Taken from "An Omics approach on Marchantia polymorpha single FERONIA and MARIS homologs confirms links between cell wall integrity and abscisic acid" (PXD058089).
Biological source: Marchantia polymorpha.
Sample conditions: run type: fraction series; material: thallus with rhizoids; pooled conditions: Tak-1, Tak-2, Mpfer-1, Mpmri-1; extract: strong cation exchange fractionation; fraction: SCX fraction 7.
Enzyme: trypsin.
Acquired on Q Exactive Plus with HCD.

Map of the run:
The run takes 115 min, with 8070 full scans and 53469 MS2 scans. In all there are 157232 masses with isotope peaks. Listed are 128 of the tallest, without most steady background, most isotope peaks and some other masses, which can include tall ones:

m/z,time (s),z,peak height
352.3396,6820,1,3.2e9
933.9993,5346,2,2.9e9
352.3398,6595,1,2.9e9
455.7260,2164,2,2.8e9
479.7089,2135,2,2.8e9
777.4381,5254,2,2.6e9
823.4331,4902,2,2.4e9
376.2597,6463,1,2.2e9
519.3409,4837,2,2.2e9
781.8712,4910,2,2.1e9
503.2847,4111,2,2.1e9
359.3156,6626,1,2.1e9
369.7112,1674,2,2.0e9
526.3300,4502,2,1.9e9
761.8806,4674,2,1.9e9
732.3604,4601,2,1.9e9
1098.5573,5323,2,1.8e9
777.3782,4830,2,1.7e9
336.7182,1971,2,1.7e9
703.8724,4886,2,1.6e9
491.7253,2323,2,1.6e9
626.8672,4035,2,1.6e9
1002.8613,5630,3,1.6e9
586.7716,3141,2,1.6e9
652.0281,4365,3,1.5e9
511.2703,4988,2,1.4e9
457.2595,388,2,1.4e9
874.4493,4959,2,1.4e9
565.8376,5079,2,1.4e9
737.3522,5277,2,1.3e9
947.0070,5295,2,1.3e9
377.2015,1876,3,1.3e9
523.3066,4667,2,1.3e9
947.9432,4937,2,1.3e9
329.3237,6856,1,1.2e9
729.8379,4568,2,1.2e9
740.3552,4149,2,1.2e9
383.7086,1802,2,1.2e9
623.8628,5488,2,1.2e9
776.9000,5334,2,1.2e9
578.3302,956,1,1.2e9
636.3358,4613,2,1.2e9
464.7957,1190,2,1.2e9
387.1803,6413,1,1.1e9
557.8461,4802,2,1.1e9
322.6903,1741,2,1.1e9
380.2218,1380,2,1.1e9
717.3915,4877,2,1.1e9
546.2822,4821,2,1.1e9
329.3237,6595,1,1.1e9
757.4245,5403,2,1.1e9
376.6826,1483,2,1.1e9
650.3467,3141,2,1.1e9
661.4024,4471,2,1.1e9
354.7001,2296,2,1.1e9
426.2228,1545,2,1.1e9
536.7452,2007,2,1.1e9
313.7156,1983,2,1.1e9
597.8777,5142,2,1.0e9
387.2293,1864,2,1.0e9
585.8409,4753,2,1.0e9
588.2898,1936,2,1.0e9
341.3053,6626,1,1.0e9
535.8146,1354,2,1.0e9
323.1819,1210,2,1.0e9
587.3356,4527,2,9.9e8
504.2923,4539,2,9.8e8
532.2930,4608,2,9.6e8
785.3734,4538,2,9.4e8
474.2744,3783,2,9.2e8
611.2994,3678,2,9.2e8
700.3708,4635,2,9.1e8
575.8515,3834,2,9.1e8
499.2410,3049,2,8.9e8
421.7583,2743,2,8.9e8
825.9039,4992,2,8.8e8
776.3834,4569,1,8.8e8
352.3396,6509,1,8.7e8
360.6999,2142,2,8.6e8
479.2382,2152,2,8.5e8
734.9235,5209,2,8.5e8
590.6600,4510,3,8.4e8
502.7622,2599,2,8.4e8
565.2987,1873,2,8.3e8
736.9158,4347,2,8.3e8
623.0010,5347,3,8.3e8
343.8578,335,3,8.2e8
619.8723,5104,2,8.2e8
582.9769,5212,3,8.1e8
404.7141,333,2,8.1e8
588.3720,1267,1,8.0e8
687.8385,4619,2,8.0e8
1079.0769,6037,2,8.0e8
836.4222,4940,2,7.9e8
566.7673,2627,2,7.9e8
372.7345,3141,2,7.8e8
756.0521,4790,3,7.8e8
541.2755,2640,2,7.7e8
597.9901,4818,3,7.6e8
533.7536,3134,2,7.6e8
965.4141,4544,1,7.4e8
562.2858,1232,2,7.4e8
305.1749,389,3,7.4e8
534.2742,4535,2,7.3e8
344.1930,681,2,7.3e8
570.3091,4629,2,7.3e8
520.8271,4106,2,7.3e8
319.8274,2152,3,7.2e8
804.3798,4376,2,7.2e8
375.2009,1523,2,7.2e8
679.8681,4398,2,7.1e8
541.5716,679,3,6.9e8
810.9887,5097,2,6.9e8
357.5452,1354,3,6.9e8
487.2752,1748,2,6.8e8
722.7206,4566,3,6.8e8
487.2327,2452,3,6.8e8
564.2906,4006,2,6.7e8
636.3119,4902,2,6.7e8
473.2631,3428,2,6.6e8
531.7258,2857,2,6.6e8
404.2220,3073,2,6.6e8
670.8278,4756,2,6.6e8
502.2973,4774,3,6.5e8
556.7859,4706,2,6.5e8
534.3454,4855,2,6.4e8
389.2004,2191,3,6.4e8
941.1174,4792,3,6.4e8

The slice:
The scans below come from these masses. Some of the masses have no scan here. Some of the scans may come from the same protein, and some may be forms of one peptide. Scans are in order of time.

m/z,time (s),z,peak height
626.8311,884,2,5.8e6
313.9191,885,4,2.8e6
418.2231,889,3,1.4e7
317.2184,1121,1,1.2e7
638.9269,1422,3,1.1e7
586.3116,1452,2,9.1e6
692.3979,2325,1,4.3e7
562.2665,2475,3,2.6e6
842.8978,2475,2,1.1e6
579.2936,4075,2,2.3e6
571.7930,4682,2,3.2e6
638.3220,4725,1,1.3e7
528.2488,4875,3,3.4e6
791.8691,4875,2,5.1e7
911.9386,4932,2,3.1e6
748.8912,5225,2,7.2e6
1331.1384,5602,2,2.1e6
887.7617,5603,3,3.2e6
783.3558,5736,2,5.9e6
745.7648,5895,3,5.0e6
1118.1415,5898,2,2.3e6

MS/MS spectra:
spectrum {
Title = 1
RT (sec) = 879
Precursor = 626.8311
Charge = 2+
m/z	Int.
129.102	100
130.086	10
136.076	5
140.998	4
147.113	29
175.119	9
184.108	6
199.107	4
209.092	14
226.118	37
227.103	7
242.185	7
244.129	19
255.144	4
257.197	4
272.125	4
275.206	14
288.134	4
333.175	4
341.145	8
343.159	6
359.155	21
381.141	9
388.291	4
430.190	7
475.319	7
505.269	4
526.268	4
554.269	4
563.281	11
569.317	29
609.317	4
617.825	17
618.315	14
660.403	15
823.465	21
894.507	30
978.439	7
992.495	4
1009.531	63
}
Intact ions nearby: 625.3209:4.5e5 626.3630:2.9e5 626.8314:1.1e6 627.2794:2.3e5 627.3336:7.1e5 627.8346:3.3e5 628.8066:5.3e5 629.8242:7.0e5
Hits:
- DKDAYNASLKK, very high
Protein: phosphoenolpyruvate carboxykinase (ATP) (AXG93_2351s1120, A0A176W4S7)
Explained peaks: y1-H2O = 129.102, y9 = 1009.531, b2-H2O = 226.118, y8 = 894.507, y1 = 147.113, y10++ = 569.317, y7 = 823.465, b3 = 359.155, b2 = 244.129, precursor-H2O++ = 617.825, y6 = 660.403, y2 = 275.206, precursor-NH3++ = 618.315, y1-NH3 = 130.086, b3-H2O = 341.145, b2-NH3 = 227.103, LK internal = 242.185, b4 = 430.190, b9 = 978.439, y4 = 475.319, imm(Y) = 136.076, y3 = 388.291, y9++ = 505.269, y2-H2O = 257.197, y9-NH3 = 992.495

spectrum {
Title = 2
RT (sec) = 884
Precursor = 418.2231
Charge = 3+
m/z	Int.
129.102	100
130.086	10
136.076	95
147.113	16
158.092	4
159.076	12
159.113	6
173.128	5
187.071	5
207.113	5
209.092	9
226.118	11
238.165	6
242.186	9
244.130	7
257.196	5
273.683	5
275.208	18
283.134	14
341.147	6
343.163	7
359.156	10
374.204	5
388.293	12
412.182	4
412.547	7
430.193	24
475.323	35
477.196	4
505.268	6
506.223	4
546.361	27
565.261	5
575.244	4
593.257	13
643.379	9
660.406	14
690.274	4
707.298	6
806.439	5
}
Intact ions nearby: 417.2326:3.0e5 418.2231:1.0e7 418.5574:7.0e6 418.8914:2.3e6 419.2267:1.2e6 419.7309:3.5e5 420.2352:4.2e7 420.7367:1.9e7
The same neutral mass as scan 1, in a different charge state and at about the same time. Shared peaks include scan 1's b3, b4, y1, y2, y3, y4, y6 and y9++.
Hits:
- DKDAYNASLKK, very high
Protein: phosphoenolpyruvate carboxykinase (ATP) (AXG93_2351s1120, A0A176W4S7)
Explained peaks: y1-H2O = 129.102, imm(Y) = 136.076, y4 = 475.323, y5 = 546.361, b4 = 430.193, y2 = 275.208, y1 = 147.113, y6 = 660.406, b5 = 593.257, y3 = 388.293, AS internal = 159.076, b2-H2O = 226.118, y1-NH3 = 130.086, b3 = 359.156, y6-NH3 = 643.379, LK internal = 242.186, precursor-NH3+++ = 412.547, b2 = 244.130, y9++ = 505.268, b3-H2O = 341.147, y4++ = 238.165, b6 = 707.298, y2-H2O = 257.196, a5 = 565.261, DA internal = 187.071, y7-NH3 = 806.439, y5++ = 273.683, b5-H2O = 575.244, b6-NH3 = 690.274, b4-H2O = 412.182

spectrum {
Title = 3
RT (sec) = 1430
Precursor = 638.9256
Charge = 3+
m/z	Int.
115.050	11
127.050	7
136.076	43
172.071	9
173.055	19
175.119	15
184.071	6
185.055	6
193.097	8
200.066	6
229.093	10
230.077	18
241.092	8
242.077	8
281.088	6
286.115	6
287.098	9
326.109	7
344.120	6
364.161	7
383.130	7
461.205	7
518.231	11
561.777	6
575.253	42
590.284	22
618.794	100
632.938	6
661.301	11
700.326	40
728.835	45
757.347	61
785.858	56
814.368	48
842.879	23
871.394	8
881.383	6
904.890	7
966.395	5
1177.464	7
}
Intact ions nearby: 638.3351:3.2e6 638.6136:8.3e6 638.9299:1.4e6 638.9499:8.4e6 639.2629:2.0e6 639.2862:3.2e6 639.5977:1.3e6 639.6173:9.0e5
Hits:
- DGGNRN[Deamidated]GGGYGGGGYGGGGGDR, moderate
- DGGN[Deamidated]RNGGGYGGGGYGGGGGDR, very low
Protein: RRM domain-containing protein (Mp_1g18780, A0AAF6ARN9)
Explained peaks, taking the likeliest candidate: imm(Y) = 136.076, y7 = 575.253, b2 = 173.055, b3 = 230.077, y1 = 175.119, y6 = 518.231, GGN internal = 229.093, N[Deamidated]GGG internal = 287.098, GGG internal = 172.071, b4-H2O = 326.109, b14 = 1177.464, y5 = 461.205, b4 = 344.120, y12 = 966.395

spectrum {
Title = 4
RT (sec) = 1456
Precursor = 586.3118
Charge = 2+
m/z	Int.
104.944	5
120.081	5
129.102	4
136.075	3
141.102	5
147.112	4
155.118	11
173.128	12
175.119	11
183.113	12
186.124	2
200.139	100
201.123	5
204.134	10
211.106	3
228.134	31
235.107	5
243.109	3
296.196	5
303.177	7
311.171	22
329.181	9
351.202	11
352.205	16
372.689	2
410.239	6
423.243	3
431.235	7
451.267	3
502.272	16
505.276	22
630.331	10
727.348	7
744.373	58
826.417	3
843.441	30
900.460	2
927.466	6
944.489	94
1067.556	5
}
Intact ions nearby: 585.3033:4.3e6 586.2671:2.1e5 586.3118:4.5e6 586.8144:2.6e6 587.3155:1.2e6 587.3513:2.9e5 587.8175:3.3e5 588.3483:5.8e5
Hits:
- NITVNQAQQR, very high
Protein: RRM domain-containing protein (Mp_1g18780, A0AAF6ARN9)
Explained peaks: a2 = 200.139, y8 = 944.489, y6 = 744.373, b2 = 228.134, y7 = 843.441, b3-H2O = 311.171, y4 = 502.272, TV-CO internal = 173.128, TV-H2O internal = 183.113, y1 = 175.119, y5 = 630.331, b3 = 329.181, y6-NH3 = 727.348, y2 = 303.177, y3 = 431.235, y8-NH3 = 927.466, b4-H2O = 410.239, TV internal = 201.123, NQ internal = 243.109, b2-NH3 = 211.106, y7-NH3 = 826.417, y6++ = 372.689

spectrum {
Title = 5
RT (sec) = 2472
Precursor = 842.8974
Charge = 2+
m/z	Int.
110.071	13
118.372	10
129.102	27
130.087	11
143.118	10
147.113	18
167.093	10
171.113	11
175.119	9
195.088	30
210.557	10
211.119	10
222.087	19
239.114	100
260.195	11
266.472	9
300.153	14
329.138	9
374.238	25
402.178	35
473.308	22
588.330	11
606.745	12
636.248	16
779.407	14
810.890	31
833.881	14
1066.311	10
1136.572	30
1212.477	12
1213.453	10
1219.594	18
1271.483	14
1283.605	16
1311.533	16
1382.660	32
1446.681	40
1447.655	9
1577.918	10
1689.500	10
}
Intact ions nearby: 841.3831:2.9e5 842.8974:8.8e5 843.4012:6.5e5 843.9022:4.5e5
Hits:
- THYM[Oxidation]SSSTSVDVNLK, very high
Protein: phosphoenolpyruvate carboxykinase (ATP) (AXG93_2351s1120, A0A176W4S7)
Explained peaks: b2 = 239.114, y13 = 1446.681, b3 = 402.178, precursor-CH4SO++ = 810.890, y11 = 1136.572, y1-H2O = 129.102, y3 = 374.238, y4 = 473.308, y1 = 147.113, b12 = 1311.533, y12 = 1283.605, b5 = 636.248, precursor-H2O++ = 833.881, imm(H) = 110.071, b11 = 1212.477, b11++ = 606.745, y1-NH3 = 130.087, y5 = 588.330, y2 = 260.195, a2 = 211.119

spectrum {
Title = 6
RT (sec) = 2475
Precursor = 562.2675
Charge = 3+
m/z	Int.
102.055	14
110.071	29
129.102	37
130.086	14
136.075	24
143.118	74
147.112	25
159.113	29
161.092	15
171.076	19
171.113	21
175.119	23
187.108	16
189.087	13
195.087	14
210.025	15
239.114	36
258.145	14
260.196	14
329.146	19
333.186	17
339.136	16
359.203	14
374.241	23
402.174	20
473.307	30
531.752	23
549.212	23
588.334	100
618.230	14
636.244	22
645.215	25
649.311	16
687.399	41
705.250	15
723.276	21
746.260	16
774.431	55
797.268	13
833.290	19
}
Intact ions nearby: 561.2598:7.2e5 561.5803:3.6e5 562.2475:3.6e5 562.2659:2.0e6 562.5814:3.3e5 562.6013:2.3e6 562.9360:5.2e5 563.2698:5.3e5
Same neutral mass as scan 5, at another charge and at about the same time. Recurring here: that scan's b2, b3, b5, y1, y2, y3, y4 and y5.
Hits:
- THYM[Oxidation]SSSTSVDVNLK, very high
Protein: phosphoenolpyruvate carboxykinase (ATP) (AXG93_2351s1120, A0A176W4S7)
Explained peaks: y5 = 588.334, y7 = 774.431, y6 = 687.399, y1-H2O = 129.102, b2 = 239.114, y4 = 473.307, imm(H) = 110.071, SV-CO internal = 159.113, y1 = 147.112, imm(Y) = 136.075, y3 = 374.241, b4 = 549.212, b5 = 636.244, b6 = 723.276, b3 = 402.174, DVN internal = 329.146, ST-H2O internal = 171.076, SV internal = 187.108, ST-CO internal = 161.092, y1-NH3 = 130.086, b5-H2O = 618.230, y2 = 260.196, ST internal = 189.087

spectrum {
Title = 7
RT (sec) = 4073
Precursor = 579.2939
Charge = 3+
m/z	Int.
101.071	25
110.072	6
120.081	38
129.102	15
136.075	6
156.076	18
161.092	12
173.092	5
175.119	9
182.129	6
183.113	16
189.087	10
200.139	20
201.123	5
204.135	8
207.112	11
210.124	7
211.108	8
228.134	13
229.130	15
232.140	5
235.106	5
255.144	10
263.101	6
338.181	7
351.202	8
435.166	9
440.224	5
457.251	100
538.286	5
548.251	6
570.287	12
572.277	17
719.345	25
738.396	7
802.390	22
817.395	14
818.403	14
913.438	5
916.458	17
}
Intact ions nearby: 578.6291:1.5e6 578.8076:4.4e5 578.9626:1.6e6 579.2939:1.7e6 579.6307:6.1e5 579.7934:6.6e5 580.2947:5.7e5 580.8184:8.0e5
Hits: unidentified
A peptide near this m/z would explain some peaks: TSEEKIEVVFDPQGR, charge 3, m/z 578.63; its peaks: y1 = 175.119, b2 = 189.087, y2 = 232.140, y4 = 457.251, y5 = 572.277, y6 = 719.345, b7 = 817.395, b8 = 916.458

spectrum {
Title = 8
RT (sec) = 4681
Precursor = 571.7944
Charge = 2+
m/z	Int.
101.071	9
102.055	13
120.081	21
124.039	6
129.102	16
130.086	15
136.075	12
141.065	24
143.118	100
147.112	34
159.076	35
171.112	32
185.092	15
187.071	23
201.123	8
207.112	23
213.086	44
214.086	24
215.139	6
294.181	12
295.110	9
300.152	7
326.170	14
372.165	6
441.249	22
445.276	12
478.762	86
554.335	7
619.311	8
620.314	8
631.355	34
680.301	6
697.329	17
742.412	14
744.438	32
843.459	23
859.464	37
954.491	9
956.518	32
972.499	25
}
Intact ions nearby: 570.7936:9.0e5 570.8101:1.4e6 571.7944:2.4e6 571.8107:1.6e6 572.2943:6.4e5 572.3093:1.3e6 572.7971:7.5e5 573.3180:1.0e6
Hits:
- GEPDIWNAIK, very high
Protein: phosphoenolpyruvate carboxykinase (ATP) (AXG93_2351s1120, A0A176W4S7)
Explained peaks: y8++ = 478.762, y7 = 859.464, a2 = 159.076, y5 = 631.355, y1 = 147.112, y6 = 744.438, y8 = 956.518, b2 = 187.071, PDIWNA internal = 697.329, y1-H2O = 129.102, y1-NH3 = 130.086, PDI internal = 326.170, imm(E) = 102.055, y4 = 445.276, WNA internal = 372.165, b6-H2O = 680.301
Another precursor seems to contribute: GIETSTIFFK, charge 2, m/z 571.81; its peaks: b2 = 171.112, y2 = 294.181, b3 = 300.152, y3 = 441.249, y4 = 554.335, y6 = 742.412, y7 = 843.459, y8 = 972.499

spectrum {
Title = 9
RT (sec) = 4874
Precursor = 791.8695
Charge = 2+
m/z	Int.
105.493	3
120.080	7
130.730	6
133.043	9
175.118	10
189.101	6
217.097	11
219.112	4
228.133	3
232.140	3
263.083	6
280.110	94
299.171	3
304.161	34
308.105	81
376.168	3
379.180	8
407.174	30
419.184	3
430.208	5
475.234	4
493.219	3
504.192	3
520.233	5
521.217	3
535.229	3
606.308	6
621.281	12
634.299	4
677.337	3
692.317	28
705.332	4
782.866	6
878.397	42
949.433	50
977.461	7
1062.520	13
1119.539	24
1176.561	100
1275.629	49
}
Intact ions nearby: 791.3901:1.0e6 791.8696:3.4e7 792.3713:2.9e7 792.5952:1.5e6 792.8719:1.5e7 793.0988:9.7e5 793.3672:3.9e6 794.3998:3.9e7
Hits:
- C[Carbamidomethyl]FVGGLAWATTDER, very high
Protein: RRM domain-containing protein (Mp_1g18780, A0AAF6ARN9)
Explained peaks: y11 = 1176.561, a2 = 280.110, b2 = 308.105, y8 = 949.433, y12 = 1275.629, y7 = 878.397, y2 = 304.161, b3 = 407.174, y6 = 692.317, y10 = 1119.539, y9 = 1062.520, y5 = 621.281, y1 = 175.118, a1 = 133.043, a3 = 379.180, imm(F) = 120.080, a6 = 606.308, precursor-H2O++ = 782.866, y4 = 520.233, AWAT internal = 430.208, b6 = 634.299, b7 = 705.332, a7 = 677.337, b5 = 521.217, GGLA internal = 299.171, GGL internal = 228.133, y3 = 419.184, a5 = 493.219

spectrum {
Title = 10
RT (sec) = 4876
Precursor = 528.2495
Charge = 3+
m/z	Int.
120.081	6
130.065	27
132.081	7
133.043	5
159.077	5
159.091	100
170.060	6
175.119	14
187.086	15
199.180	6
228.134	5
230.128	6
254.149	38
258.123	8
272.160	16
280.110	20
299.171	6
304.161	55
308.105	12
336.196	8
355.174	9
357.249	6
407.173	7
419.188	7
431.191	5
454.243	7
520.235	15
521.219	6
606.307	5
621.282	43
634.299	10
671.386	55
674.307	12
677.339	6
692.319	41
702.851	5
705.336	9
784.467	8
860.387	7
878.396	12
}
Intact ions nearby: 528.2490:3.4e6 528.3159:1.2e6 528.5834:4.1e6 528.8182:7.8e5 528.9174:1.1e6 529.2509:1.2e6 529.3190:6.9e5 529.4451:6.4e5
Same neutral mass as scan 9, in a different charge state and at about the same time. Recurring here: scan 9's b7, y1, y2, y3, y4, y5, y6 and y7.
Hits:
- C[Carbamidomethyl]FVGGLAWATTDER, very high
Protein: RRM domain-containing protein (Mp_1g18780, A0AAF6ARN9)
Explained peaks: imm(W) = 159.091, y2 = 304.161, y5 = 621.282, y6 = 692.319, a2 = 280.110, y4 = 520.235, y1 = 175.119, b2 = 308.105, y7 = 878.396, y6-H2O = 674.307, b6 = 634.299, b7 = 705.336, AW internal = 258.123, y7-H2O = 860.387, b3 = 407.173, y3 = 419.188, AW-CO internal = 230.128, b5 = 521.219, GGLA internal = 299.171, imm(F) = 120.081, a7 = 677.339, a6 = 606.307, GGL internal = 228.134, a1 = 133.043, y13-H2O++ = 702.851, y7-NH3++ = 431.191

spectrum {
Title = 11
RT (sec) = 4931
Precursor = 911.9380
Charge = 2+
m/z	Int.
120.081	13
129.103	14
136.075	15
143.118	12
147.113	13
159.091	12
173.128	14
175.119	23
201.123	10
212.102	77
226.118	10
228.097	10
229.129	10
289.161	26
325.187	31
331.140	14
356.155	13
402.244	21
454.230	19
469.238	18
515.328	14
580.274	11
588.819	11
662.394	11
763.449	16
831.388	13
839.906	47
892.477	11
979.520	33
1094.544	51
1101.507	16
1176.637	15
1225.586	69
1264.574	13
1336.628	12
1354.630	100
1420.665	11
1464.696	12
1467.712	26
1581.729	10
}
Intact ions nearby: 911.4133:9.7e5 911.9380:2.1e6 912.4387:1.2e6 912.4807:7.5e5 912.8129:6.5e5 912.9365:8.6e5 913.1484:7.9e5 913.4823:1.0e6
Hits:
- GSPNIEMDSETFLINR, very high
Protein: phosphoenolpyruvate carboxykinase (ATP) (AXG93_2351s1120, A0A176W4S7)
Explained peaks: y11 = 1354.630, PN internal = 212.102, y10 = 1225.586, y9 = 1094.544, y14++ = 839.906, y8 = 979.520, PNI internal = 325.187, y2 = 289.161, y12 = 1467.712, y1 = 175.119, y3 = 402.244, PNIE internal = 454.230, b5 = 469.238, y6 = 763.449, y4 = 515.328, y14-NH3++ = 831.388, imm(F) = 120.081, b4 = 356.155, y11-H2O = 1336.628, b6-H2O = 580.274, y7 = 892.477, y5 = 662.394

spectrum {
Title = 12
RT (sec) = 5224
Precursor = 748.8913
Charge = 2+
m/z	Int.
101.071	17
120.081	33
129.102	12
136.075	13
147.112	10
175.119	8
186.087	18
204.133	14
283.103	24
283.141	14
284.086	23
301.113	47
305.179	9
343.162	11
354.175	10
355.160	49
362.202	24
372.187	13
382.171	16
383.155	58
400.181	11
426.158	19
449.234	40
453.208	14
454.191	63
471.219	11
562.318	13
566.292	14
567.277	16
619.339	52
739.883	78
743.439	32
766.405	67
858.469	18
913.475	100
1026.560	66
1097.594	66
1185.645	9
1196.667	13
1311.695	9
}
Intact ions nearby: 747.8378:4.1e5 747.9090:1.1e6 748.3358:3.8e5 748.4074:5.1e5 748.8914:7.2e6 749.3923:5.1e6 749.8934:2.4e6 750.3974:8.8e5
Hits:
- QGDVALFFGLSGTGK, very high
Protein: phosphoenolpyruvate carboxykinase (ATP) (AXG93_2351s1120, A0A176W4S7)
Explained peaks: y9 = 913.475, precursor-H2O++ = 739.883, y8 = 766.405, y11 = 1097.594, y10 = 1026.560, b5-NH3 = 454.191, b4-NH3 = 383.155, y7 = 619.339, b3 = 301.113, y5 = 449.234, imm(F) = 120.081, y4 = 362.202, b3-H2O = 283.103, b3-NH3 = 284.086, b2 = 186.087, a1 = 101.071, b6-NH3 = 567.277, b4-H2O = 382.171, y2 = 204.133, b6-H2O = 566.292, b5-H2O = 453.208, y6 = 562.318, a4 = 372.187, y12 = 1196.667, y1-H2O = 129.102, GDVA internal = 343.162, b5 = 471.219, b4 = 400.181, y1 = 147.112, y3 = 305.179, y13 = 1311.695

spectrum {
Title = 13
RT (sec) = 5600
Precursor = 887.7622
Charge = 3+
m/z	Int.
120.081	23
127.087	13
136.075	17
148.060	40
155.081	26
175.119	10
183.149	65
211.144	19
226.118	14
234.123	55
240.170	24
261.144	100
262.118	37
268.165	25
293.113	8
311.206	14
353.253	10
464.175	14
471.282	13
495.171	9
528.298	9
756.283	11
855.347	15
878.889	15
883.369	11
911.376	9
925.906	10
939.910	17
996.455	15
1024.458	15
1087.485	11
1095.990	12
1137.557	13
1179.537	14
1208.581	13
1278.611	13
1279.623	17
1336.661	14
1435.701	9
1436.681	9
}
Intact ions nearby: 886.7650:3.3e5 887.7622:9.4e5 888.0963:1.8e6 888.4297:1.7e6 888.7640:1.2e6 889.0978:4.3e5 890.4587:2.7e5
Hits:
- NFSDYEVGGDSNLTHEILAAGPIIE, high
Protein: phosphoenolpyruvate carboxykinase (ATP) (AXG93_2351s1120, A0A176W4S7)
Explained peaks: y2 = 261.144, PI-CO internal = 183.149, a2 = 234.123, y1 = 148.060, b2 = 262.118, GP internal = 155.081, GPI internal = 268.165, imm(F) = 120.081, PI internal = 211.144, imm(Y) = 136.075, b17++ = 939.910, b7 = 855.347, b18++ = 996.455, b4 = 464.175, AGP internal = 226.118, y4 = 471.282, GP-CO internal = 127.087, b21++ = 1095.990, b6 = 756.283, b16++ = 883.369, b21-NH3++ = 1087.485, y5 = 528.298, SDYE internal = 495.171, YE internal = 293.113

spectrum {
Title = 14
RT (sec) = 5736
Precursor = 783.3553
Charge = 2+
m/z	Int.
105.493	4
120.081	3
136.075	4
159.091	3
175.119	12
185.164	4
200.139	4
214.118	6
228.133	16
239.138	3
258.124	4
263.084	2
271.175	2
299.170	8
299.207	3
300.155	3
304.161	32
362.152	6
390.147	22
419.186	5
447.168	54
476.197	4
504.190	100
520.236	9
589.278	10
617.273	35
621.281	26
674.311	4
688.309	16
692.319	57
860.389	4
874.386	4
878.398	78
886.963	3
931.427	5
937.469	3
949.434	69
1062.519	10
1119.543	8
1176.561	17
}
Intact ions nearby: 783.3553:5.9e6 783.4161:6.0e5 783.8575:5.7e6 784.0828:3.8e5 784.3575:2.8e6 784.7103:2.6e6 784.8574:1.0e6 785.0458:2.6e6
Against scan 9, the neutral mass is about 17.03 Da lighter. The peaks in common include scan 9's y4, y5, y6, y7, y8, y9, y10 and y11. Shifted by that mass: that scan's b3 to 390.147, b5 to 504.190, b6 to 617.273, b7 to 688.309.
Hits:
- C[Pyro-carbamidomethyl]FVGGLAWATTDER, moderate
Protein: RRM domain-containing protein (Mp_1g18780, A0AAF6ARN9), if the peptide is right
Explained peaks: b5 = 504.190, y7 = 878.398, y8 = 949.434, y6 = 692.319, b4 = 447.168, b6 = 617.273, y2 = 304.161, y5 = 621.281, b3 = 390.147, y11 = 1176.561, GGL internal = 228.133, b7 = 688.309, y1 = 175.119, a6 = 589.278, y9 = 1062.519, y4 = 520.236, y10 = 1119.543, GGLA internal = 299.170, a3 = 362.152, VGG internal = 214.118, y3 = 419.186, y8-H2O = 931.427, b8 = 874.386, a5 = 476.197, y7-H2O = 860.389, y6-H2O = 674.311, AW internal = 258.124, imm(F) = 120.081, imm(W) = 159.091, a2 = 263.084

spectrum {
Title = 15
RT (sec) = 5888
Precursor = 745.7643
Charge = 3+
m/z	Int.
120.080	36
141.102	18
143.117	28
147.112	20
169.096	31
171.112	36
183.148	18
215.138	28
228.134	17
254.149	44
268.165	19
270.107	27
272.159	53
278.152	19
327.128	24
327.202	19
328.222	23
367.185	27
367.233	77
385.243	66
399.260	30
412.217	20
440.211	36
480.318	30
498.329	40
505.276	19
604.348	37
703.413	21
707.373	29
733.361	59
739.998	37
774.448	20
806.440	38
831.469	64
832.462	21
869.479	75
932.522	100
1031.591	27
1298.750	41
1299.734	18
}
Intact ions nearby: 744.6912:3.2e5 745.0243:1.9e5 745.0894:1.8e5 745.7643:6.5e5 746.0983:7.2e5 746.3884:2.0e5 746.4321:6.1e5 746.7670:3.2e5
Hits:
- AVTLLPGDGIGPLVTGAVVQVMK, very high
Protein: Isopropylmalate dehydrogenase-like domain-containing protein (AXG93_1913s1520, A0A176WIK8)
Explained peaks: y9 = 932.522, b4-H2O = 367.233, y18++ = 869.479, b4 = 385.243, y8 = 831.469, b3 = 272.159, b3-H2O = 254.149, y13 = 1298.750, b5 = 498.329, b9-H2O = 806.440, y5 = 604.348, b2 = 171.112, PGDGI internal = 440.211, b5-H2O = 480.318, TL internal = 215.138, a2 = 143.117, PGD internal = 270.107, y10 = 1031.591, PGDG internal = 327.128, TLL internal = 328.222, y6 = 703.413, y1 = 147.112, y7 = 774.448, VVQ internal = 327.202, y2 = 278.152, LPG internal = 268.165, y4 = 505.276, VQ internal = 228.134

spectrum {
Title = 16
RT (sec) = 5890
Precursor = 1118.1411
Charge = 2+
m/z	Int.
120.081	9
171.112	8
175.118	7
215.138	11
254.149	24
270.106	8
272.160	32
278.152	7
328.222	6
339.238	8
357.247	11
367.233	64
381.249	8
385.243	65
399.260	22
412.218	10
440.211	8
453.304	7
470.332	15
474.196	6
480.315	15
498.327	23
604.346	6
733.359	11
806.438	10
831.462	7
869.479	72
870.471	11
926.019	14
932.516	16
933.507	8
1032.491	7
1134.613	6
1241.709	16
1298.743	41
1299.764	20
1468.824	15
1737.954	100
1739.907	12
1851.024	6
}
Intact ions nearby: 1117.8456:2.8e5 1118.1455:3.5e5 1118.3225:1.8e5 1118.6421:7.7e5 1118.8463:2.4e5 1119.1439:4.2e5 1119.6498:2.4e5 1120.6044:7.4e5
Same neutral mass as scan 15, at another charge and at about the same time. The peaks in common include that scan's b4, b5, y2, y5, y8, y9, y13 and y18++.
Hits:
- AVTLLPGDGIGPLVTGAVVQVMK, high
Protein: Isopropylmalate dehydrogenase-like domain-containing protein (AXG93_1913s1520, A0A176WIK8)
Explained peaks: y18 = 1737.954, y18++ = 869.479, b4 = 385.243, b4-H2O = 367.233, y13 = 1298.743, b3 = 272.160, b3-H2O = 254.149, b5 = 498.327, y9 = 932.516, y12 = 1241.709, b5-H2O = 480.315, a5 = 470.332, y19++ = 926.019, a4 = 357.247, TL internal = 215.138, b9-H2O = 806.438, PGD internal = 270.106, PGDGI internal = 440.211, b2 = 171.112, LLPG internal = 381.249, y8 = 831.462, y2 = 278.152, y5 = 604.346, TLL internal = 328.222, y19 = 1851.024

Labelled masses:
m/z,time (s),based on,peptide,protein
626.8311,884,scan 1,DKDAYNASLKK,phosphoenolpyruvate carboxykinase (ATP) (A0A176W4S7)
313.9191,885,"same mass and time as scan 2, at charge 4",DKDAYNASLKK,phosphoenolpyruvate carboxykinase (ATP) (A0A176W4S7)
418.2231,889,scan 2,DKDAYNASLKK,phosphoenolpyruvate carboxykinase (ATP) (A0A176W4S7)
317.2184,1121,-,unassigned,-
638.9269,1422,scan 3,DGGNRN[Deamidated]GGGYGGGGYGGGGGDR (site uncertain),RRM domain-containing protein (A0AAF6ARN9)
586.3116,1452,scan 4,NITVNQAQQR,RRM domain-containing protein (A0AAF6ARN9)
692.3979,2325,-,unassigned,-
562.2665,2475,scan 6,THYM[Oxidation]SSSTSVDVNLK,phosphoenolpyruvate carboxykinase (ATP) (A0A176W4S7)
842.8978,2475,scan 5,THYM[Oxidation]SSSTSVDVNLK,phosphoenolpyruvate carboxykinase (ATP) (A0A176W4S7)
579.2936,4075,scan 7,unassigned,-
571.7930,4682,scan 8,GEPDIWNAIK,phosphoenolpyruvate carboxykinase (ATP) (A0A176W4S7)
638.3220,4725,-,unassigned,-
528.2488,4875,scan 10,C[Carbamidomethyl]FVGGLAWATTDER,RRM domain-containing protein (A0AAF6ARN9)
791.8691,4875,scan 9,C[Carbamidomethyl]FVGGLAWATTDER,RRM domain-containing protein (A0AAF6ARN9)
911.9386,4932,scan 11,GSPNIEMDSETFLINR,phosphoenolpyruvate carboxykinase (ATP) (A0A176W4S7)
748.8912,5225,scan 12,QGDVALFFGLSGTGK,phosphoenolpyruvate carboxykinase (ATP) (A0A176W4S7)
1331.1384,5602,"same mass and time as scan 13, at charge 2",NFSDYEVGGDSNLTHEILAAGPIIE,phosphoenolpyruvate carboxykinase (ATP) (A0A176W4S7)
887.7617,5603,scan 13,NFSDYEVGGDSNLTHEILAAGPIIE,phosphoenolpyruvate carboxykinase (ATP) (A0A176W4S7)
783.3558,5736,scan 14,C[Pyro-carbamidomethyl]FVGGLAWATTDER (uncertain),"RRM domain-containing protein (A0AAF6ARN9), if the peptide is right"
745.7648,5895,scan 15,AVTLLPGDGIGPLVTGAVVQVMK,Isopropylmalate dehydrogenase-like domain-containing protein (A0A176WIK8)
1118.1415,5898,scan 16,AVTLLPGDGIGPLVTGAVVQVMK,Isopropylmalate dehydrogenase-like domain-containing protein (A0A176WIK8)

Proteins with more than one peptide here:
- Scans 1, 2, 5, 6, 8, 11, 12 and 13: 6 peptides of phosphoenolpyruvate carboxykinase (ATP) (AXG93_2351s1120, A0A176W4S7). These scans cover residues 379-394, 471-485, 529-543, 649-658, 859-869 and 880-904 of its 904 residues.
- Scans 3, 4, 9 and 10: 3 peptides of RRM domain-containing protein (Mp_1g18780, A0AAF6ARN9). These scans cover residues 14-27, 82-91 and 130-151 of its 193 residues. Scan 14 may belong here too.